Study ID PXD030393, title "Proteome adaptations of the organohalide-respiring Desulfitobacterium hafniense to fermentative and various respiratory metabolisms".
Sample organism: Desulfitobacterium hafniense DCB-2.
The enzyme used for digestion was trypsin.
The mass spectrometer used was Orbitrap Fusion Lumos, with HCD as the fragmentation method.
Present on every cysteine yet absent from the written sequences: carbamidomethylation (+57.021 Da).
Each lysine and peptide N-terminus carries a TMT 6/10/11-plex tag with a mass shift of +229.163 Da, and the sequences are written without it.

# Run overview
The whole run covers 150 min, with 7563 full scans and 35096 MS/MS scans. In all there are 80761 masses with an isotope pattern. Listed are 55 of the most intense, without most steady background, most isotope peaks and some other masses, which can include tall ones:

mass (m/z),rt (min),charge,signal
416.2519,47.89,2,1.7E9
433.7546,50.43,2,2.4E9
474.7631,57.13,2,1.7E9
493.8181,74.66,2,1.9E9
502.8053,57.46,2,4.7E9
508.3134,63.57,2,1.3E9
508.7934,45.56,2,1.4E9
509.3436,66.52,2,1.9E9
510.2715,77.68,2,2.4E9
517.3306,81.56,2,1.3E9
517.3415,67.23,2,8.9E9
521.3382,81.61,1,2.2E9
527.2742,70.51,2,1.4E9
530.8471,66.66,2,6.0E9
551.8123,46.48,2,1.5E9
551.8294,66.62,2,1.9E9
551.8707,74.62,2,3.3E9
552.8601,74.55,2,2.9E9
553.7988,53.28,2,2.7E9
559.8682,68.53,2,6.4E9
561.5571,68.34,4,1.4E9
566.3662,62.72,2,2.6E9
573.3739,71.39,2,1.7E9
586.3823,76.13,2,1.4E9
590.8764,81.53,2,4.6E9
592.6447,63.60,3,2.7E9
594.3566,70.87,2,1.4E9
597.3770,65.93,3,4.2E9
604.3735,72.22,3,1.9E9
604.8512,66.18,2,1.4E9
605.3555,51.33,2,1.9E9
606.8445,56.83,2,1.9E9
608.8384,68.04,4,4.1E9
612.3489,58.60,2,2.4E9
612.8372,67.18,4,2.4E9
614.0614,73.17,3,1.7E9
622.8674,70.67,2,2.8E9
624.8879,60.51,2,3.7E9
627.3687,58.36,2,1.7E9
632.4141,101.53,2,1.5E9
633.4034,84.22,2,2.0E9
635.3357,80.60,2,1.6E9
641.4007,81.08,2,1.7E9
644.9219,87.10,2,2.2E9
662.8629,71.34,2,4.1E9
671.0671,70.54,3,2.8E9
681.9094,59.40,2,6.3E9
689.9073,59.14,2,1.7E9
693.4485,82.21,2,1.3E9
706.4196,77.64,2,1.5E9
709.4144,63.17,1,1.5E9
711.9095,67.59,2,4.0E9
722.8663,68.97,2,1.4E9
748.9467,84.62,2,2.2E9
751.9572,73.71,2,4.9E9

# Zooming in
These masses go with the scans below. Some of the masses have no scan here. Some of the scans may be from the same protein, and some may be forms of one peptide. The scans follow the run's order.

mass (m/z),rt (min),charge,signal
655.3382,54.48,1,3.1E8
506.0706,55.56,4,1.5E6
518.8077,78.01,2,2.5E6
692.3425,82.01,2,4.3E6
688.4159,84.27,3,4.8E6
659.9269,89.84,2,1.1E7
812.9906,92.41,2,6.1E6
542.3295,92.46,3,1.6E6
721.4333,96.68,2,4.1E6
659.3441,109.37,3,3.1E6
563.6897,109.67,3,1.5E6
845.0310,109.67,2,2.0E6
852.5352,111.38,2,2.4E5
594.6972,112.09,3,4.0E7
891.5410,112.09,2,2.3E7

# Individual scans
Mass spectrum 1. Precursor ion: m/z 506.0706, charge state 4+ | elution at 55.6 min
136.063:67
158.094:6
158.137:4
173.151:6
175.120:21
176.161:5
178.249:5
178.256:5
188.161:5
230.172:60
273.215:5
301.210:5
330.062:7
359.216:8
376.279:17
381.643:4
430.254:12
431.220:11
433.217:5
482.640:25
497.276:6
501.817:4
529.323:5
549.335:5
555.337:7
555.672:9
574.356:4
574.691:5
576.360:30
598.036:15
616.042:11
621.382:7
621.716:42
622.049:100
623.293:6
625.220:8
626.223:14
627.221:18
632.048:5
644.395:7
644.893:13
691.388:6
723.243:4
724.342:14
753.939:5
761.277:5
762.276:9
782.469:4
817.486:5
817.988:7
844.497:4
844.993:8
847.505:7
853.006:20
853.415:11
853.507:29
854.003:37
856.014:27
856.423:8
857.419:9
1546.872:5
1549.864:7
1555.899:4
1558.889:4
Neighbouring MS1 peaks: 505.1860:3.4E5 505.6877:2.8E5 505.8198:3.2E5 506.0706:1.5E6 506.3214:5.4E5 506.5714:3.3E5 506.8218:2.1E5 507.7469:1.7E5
Proposed sequence: AEVSKKDAEK
Est. probability: 90%
Peaks accounted for: 230.172 -> tag ion; 273.215 -> a1; 301.210 -> b1; 376.279 -> y1; 430.254 -> b2; 482.640 -> b7 3+; 501.817 -> precursor-NH3 4+; 529.323 -> b3; 549.335 -> b9 3+; 574.356 -> y9 3+; 574.691 -> y9 3+ 13C; 576.360 -> y3; 691.388 -> y4

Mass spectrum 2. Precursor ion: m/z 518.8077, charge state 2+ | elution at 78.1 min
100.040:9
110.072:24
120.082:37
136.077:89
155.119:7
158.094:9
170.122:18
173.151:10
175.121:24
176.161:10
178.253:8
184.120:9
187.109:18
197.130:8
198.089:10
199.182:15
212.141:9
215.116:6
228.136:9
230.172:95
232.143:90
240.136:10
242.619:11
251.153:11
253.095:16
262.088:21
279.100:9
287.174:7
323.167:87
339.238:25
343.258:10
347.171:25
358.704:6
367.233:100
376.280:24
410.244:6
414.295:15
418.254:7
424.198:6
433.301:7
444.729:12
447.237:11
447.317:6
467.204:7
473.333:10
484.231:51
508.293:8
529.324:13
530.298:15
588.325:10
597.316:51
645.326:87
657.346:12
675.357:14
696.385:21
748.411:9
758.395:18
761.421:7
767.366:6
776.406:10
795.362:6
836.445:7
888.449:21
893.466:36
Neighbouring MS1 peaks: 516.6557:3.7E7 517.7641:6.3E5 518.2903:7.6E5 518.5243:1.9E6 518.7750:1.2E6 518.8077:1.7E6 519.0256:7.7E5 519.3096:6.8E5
Proposed sequence: LADLYGR
Est. probability: 45%
Other possibilities: anything else (prob. 55%)
Peaks accounted for: 136.077 -> Y immonium; 158.094 -> y1-NH3; 175.121 -> y1; 215.116 -> y2-NH3; 230.172 -> tag ion; 232.143 -> y2; 343.258 -> b1; 414.295 -> b2; 508.293 -> y4; 529.324 -> b3

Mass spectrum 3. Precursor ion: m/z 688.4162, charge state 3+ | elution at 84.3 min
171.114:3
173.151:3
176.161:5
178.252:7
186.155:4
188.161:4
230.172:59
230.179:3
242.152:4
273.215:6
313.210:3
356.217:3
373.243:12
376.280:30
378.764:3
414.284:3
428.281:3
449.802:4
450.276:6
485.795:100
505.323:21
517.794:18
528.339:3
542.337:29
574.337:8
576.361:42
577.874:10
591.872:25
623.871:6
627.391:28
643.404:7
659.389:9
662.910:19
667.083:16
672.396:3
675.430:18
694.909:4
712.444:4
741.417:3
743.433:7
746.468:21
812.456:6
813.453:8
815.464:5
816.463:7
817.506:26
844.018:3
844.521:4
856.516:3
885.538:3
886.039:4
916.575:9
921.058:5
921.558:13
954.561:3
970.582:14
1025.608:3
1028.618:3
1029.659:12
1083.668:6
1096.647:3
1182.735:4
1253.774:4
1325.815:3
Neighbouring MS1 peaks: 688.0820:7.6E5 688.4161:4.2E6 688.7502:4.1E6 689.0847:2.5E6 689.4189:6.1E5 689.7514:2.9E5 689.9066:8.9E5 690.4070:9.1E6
Proposed sequence: M(+15.99)NKADLVAAVAEK
Est. probability: 99%
Peaks accounted for: 230.172 -> tag ion; 242.152 -> int(VAA); 376.280 -> y1; 450.276 -> y7-NH3 2+; 505.323 -> y2; 517.794 -> b5 2+; 574.337 -> b6 2+; 576.361 -> y3; 623.871 -> b7 2+; 659.389 -> b8 2+; 667.083 -> precursor-CH4SO 3+; 675.430 -> y4; 694.909 -> b9 2+; 746.468 -> y5; 817.506 -> y6; 844.018 -> y12 2+; 844.521 -> y12 2+ 13C; 916.575 -> y7; 970.582 -> b5-CH4SO; 1029.659 -> y8; 1083.668 -> b6-CH4SO; 1182.735 -> b7-CH4SO; 1253.774 -> b8-CH4SO

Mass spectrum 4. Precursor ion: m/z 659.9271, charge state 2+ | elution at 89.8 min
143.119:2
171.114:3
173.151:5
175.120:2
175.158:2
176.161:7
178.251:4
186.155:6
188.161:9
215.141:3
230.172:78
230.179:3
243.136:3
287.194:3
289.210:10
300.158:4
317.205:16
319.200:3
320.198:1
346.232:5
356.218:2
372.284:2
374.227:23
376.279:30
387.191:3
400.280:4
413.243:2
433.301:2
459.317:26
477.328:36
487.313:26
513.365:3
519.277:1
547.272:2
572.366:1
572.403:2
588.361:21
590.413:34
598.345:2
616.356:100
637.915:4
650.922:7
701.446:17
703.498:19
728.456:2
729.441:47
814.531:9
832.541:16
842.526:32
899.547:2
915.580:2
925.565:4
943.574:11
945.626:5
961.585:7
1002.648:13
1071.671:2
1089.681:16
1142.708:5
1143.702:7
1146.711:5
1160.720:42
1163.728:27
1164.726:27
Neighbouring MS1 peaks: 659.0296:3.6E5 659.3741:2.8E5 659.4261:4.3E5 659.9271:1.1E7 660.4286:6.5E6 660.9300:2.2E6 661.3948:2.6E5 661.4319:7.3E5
Proposed sequence: SGLEILTK
Est. probability: 99%
Peaks accounted for: 143.119 -> int(GL-CO); 171.114 -> int(GL); 215.141 -> int(LT); 230.172 -> tag ion; 243.136 -> int(LE); 289.210 -> a1; 300.158 -> int(GLE); 317.205 -> b1; 346.232 -> a2; 356.218 -> b2-H2O; 374.227 -> b2; 376.279 -> y1; 413.243 -> int(GLEI); 459.317 -> a3; 477.328 -> y2; 487.313 -> b3; 572.403 -> y3-H2O; 588.361 -> a4; 590.413 -> y3; 598.345 -> b4-H2O; 616.356 -> b4; 650.922 -> precursor-H2O 2+; 701.446 -> a5; 703.498 -> y4; 729.441 -> b5; 814.531 -> y5-H2O; 832.541 -> y5; 842.526 -> b6; 915.580 -> a7; 925.565 -> b7-H2O; 943.574 -> b7; 945.626 -> y6; 1002.648 -> y7

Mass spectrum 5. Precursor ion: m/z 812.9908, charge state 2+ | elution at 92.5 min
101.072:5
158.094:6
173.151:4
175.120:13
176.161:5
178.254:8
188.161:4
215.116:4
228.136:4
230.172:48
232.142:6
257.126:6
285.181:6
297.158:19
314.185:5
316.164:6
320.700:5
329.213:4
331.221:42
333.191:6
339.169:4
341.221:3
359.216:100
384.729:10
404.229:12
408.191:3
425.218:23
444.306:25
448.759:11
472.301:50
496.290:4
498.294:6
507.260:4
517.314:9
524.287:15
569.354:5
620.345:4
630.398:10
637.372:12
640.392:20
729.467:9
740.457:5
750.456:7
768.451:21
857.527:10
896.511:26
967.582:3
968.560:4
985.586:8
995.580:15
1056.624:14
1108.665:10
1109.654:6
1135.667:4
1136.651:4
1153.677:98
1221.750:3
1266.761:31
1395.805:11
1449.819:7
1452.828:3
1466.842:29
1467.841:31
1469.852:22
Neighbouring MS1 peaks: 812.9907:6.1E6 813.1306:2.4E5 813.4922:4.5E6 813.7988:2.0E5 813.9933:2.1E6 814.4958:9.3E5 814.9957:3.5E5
Proposed sequence: ELPAQQVLLATGR
Est. probability: 99%
Peaks accounted for: 101.072 -> Q immonium; 158.094 -> y1-NH3; 175.120 -> y1; 215.116 -> y2-NH3; 228.136 -> int(QV); 230.172 -> tag ion; 232.142 -> y2; 257.126 -> int(QQ); 297.158 -> int(PAQ); 316.164 -> y3-NH3; 331.221 -> a1; 333.191 -> y3; 341.221 -> int(QVL); 359.216 -> b1; 404.229 -> y4; 425.218 -> int(PAQQ); 444.306 -> a2; 472.301 -> b2; 517.314 -> y5; 524.287 -> int(PAQQV); 569.354 -> b3; 630.398 -> y6; 637.372 -> int(PAQQVL); 640.392 -> b4; 729.467 -> y7; 740.457 -> a5; 768.451 -> b5; 857.527 -> y8; 896.511 -> b6; 967.582 -> y9-H2O; 968.560 -> y9-NH3; 985.586 -> y9; 995.580 -> b7; 1056.624 -> y10; 1108.665 -> b8; 1135.667 -> y11-H2O; 1136.651 -> y11-NH3; 1153.677 -> y11; 1221.750 -> b9; 1266.761 -> y12

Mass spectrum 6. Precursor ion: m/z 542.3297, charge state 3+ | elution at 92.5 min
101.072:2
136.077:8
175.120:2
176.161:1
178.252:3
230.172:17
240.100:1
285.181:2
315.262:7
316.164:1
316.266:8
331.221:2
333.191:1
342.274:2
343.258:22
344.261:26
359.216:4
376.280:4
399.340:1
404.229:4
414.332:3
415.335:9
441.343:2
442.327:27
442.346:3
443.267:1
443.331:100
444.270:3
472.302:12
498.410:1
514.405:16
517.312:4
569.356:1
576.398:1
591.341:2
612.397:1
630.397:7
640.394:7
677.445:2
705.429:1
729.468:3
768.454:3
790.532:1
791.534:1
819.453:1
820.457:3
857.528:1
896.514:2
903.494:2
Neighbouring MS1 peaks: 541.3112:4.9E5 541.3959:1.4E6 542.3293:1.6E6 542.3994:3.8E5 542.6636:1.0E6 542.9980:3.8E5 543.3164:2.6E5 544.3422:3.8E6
Same neutral mass as scan 5, in a different charge state and at about the same time. Shared peaks include that scan's b6, y1, y3, y4, y5, y6, y7 and y8.
Proposed sequence: ELPAQQVLLATGR
Est. probability: 99%
Peaks accounted for: 101.072 -> Q immonium; 175.120 -> y1; 230.172 -> tag ion; 316.164 -> y3-NH3; 331.221 -> a1; 333.191 -> y3; 359.216 -> b1; 404.229 -> y4; 472.302 -> b2; 517.312 -> y5; 569.356 -> b3; 612.397 -> a4; 630.397 -> y6; 640.394 -> b4; 729.468 -> y7; 768.454 -> b5; 857.528 -> y8; 896.514 -> b6

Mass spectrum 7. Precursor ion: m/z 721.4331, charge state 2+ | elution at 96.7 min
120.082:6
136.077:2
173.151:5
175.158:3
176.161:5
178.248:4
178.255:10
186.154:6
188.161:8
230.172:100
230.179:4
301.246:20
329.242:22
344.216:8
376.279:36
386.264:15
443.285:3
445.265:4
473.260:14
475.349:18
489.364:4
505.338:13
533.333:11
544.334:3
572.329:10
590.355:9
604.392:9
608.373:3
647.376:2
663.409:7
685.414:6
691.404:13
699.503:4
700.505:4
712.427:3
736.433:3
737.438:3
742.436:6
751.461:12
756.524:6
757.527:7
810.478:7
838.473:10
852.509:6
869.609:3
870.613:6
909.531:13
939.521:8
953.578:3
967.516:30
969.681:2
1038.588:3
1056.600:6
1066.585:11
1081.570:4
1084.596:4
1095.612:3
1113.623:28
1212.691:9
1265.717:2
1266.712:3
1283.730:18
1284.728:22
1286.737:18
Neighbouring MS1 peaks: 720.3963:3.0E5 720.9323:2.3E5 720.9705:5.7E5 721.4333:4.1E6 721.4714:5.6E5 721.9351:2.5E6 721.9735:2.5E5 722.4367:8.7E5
Proposed sequence: VGFGTFEVK
Est. probability: 99%
Peaks accounted for: 120.082 -> F immonium; 230.172 -> tag ion; 301.246 -> a1; 329.242 -> b1; 376.279 -> y1; 386.264 -> b2; 475.349 -> y2; 505.338 -> a3; 533.333 -> b3; 590.355 -> b4; 604.392 -> y3; 663.409 -> a5; 691.404 -> b5; 712.427 -> precursor-H2O 2+; 751.461 -> y4; 810.478 -> a6; 838.473 -> b6; 852.509 -> y5; 909.531 -> y6; 939.521 -> a7; 967.516 -> b7; 1038.588 -> y7-H2O; 1056.600 -> y7; 1066.585 -> b8; 1095.612 -> y8-H2O; 1113.623 -> y8

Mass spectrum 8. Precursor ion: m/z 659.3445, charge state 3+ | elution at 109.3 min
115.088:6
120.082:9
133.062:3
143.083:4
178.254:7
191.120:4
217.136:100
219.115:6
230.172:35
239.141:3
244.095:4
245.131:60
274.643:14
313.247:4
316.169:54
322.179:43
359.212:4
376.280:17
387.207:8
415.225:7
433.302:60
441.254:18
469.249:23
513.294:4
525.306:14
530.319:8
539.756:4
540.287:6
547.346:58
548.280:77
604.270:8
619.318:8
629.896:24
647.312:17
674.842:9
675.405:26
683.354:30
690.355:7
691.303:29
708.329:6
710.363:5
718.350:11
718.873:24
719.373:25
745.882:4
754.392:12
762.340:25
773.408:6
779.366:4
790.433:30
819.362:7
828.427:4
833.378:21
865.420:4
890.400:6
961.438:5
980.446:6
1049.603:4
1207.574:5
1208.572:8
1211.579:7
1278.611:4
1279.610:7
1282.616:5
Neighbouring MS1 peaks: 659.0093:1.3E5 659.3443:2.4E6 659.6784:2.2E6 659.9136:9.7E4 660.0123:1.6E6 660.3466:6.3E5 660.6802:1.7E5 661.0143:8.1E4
Proposed sequence: not identified

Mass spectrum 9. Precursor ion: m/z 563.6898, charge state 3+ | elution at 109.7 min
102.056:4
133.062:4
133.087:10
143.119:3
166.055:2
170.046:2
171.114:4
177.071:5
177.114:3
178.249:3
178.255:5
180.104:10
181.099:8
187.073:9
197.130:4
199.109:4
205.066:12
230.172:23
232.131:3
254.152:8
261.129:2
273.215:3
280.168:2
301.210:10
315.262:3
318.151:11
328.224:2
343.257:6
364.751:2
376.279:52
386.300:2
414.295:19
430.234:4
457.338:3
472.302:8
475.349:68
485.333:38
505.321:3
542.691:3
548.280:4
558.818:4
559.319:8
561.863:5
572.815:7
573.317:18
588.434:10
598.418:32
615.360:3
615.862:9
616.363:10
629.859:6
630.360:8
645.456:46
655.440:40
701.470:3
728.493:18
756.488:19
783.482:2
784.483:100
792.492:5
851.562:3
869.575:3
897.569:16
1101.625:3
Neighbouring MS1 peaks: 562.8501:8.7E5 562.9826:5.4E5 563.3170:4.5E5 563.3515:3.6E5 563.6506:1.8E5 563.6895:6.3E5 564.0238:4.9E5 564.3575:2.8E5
Proposed sequence: ALALGEIM(+15.99)GLVK
Est. probability: 99%
Peaks accounted for: 102.056 -> E immonium; 143.119 -> int(LG-CO); 171.114 -> int(LG); 177.071 -> int(M(+15.99)G-CO); 187.073 -> int(GE); 205.066 -> int(M(+15.99)G); 230.172 -> tag ion; 261.129 -> int(IM(+15.99)); 273.215 -> a1; 301.210 -> b1; 318.151 -> int(IM(+15.99)G); 376.279 -> y1; 386.300 -> a2; 414.295 -> b2; 457.338 -> a3; 475.349 -> y2; 485.333 -> b3; 588.434 -> y3; 598.418 -> b4; 645.456 -> y4; 655.440 -> b5; 728.493 -> y5-CH4SO; 756.488 -> a6; 784.483 -> b6; 792.492 -> y5; 869.575 -> a7; 897.569 -> b7; 1101.625 -> b9

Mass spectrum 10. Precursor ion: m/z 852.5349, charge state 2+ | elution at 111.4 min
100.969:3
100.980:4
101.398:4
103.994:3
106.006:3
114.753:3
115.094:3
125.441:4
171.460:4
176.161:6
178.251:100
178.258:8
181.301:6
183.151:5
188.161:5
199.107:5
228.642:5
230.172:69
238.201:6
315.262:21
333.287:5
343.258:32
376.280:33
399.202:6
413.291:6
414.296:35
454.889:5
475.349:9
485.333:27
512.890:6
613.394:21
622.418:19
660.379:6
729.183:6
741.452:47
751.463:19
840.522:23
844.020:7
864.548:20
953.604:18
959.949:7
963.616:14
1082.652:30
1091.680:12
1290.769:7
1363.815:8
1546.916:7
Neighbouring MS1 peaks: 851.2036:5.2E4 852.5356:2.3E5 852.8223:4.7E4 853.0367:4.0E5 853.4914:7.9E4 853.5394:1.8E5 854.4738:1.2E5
Proposed sequence: LAAQQVLEFVK
Est. probability: 99%
Peaks accounted for: 230.172 -> tag ion; 315.262 -> a1; 343.258 -> b1; 376.280 -> y1; 399.202 -> int(AAQQ); 414.296 -> b2; 475.349 -> y2; 485.333 -> b3; 613.394 -> b4; 622.418 -> y3; 741.452 -> b5; 751.463 -> y4; 840.522 -> b6; 844.020 -> precursor-NH3 2+; 864.548 -> y5; 953.604 -> b7; 963.616 -> y6; 1082.652 -> b8; 1091.680 -> y7; 1290.769 -> y9

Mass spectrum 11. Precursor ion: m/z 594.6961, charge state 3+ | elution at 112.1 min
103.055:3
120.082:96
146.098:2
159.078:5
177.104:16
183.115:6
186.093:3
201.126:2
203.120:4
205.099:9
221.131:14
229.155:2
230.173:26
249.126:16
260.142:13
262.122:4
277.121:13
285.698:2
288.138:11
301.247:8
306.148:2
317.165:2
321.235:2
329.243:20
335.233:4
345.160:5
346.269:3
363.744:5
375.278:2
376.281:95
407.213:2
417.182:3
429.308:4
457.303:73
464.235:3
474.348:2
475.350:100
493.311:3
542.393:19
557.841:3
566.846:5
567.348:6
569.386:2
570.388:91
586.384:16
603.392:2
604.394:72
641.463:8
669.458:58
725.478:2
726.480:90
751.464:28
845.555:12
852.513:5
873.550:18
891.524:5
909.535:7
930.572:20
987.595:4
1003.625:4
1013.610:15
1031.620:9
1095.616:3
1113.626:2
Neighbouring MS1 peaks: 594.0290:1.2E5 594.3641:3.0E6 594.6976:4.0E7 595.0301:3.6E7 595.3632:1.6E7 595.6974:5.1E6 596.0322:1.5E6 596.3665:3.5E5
Against scan 7, the neutral mass is about 340.21 Da heavier. Shared peaks include that scan's b1, y1, y2, y3, y4, y5, y6 and y8. Moved by the same mass: scan 7's b2 to 726.480 (b5 here), b3 to 873.550 (b6 here), b4 to 930.572 (b7 here), b5 to 1031.620 (b8 here).
Proposed sequence: VQLVGFGTFEVK
Est. probability: 99%
Peaks accounted for: 120.082 -> F immonium; 159.078 -> int(GT); 177.104 -> int(GF-CO); 205.099 -> int(GF); 221.131 -> int(TF-CO); 230.173 -> tag ion; 249.126 -> int(TF); 262.122 -> int(GFG); 277.121 -> int(FE); 288.138 -> int(FGT-H2O); 301.247 -> a1; 306.148 -> int(FGT); 329.243 -> b1; 376.281 -> y1; 429.308 -> a2; 457.303 -> b2; 475.350 -> y2; 542.393 -> a3; 570.388 -> b3; 586.384 -> y3-H2O; 604.394 -> y3; 641.463 -> a4; 669.458 -> b4; 726.480 -> b5; 751.464 -> y4; 845.555 -> a6; 852.513 -> y5; 873.550 -> b6; 891.524 -> y6-H2O; 909.535 -> y6; 930.572 -> b7; 1003.625 -> a8; 1013.610 -> b8-H2O; 1031.620 -> b8; 1095.616 -> y8-H2O; 1113.626 -> y8

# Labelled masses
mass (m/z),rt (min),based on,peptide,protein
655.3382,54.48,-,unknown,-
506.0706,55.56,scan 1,AEVSKKDAEK,Histone family protein DNA-binding protein (B8FZC1)
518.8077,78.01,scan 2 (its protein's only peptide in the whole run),LADLYGR (only a guess),"Major facilitator superfamily MFS_1 (B8FUU9), if the peptide is right (rests on one peptide)"
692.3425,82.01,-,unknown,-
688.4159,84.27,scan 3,M(+15.99)NKADLVAAVAEK,Histone family protein DNA-binding protein (B8FZC1)
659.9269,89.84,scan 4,SGLEILTK,Dihydrolipoyl dehydrogenase (B8FT67)
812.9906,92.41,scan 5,ELPAQQVLLATGR,Dihydrolipoyl dehydrogenase (B8FT67)
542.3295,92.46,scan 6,ELPAQQVLLATGR,Dihydrolipoyl dehydrogenase (B8FT67)
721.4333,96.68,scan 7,VGFGTFEVK,Histone family protein DNA-binding protein (B8FZC1)
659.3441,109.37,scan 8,unknown,-
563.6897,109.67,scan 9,ALALGEIM(+15.99)GLVK,Dihydrolipoyl dehydrogenase (B8FT67)
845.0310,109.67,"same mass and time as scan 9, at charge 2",ALALGEIM(+15.99)GLVK,Dihydrolipoyl dehydrogenase (B8FT67)
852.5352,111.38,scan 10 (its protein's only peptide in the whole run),LAAQQVLEFVK,Helicase domain protein (B8FYZ8) (rests on one peptide)
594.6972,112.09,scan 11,VQLVGFGTFEVK,Histone family protein DNA-binding protein (B8FZC1)
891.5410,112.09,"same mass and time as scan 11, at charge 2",VQLVGFGTFEVK,Histone family protein DNA-binding protein (B8FZC1)

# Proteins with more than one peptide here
- Scans 1, 3, 7 and 11: 4 peptides of Histone family protein DNA-binding protein (Dhaf_0135, B8FZC1). These scans cover residues 1-23 and 42-53 of its 91 residues.
- Scans 4, 5, 6 and 9: 3 peptides of Dihydrolipoyl dehydrogenase (Dhaf_4074, B8FT67). These scans cover residues 225-232, 257-269 and 382-393 of its 461 residues.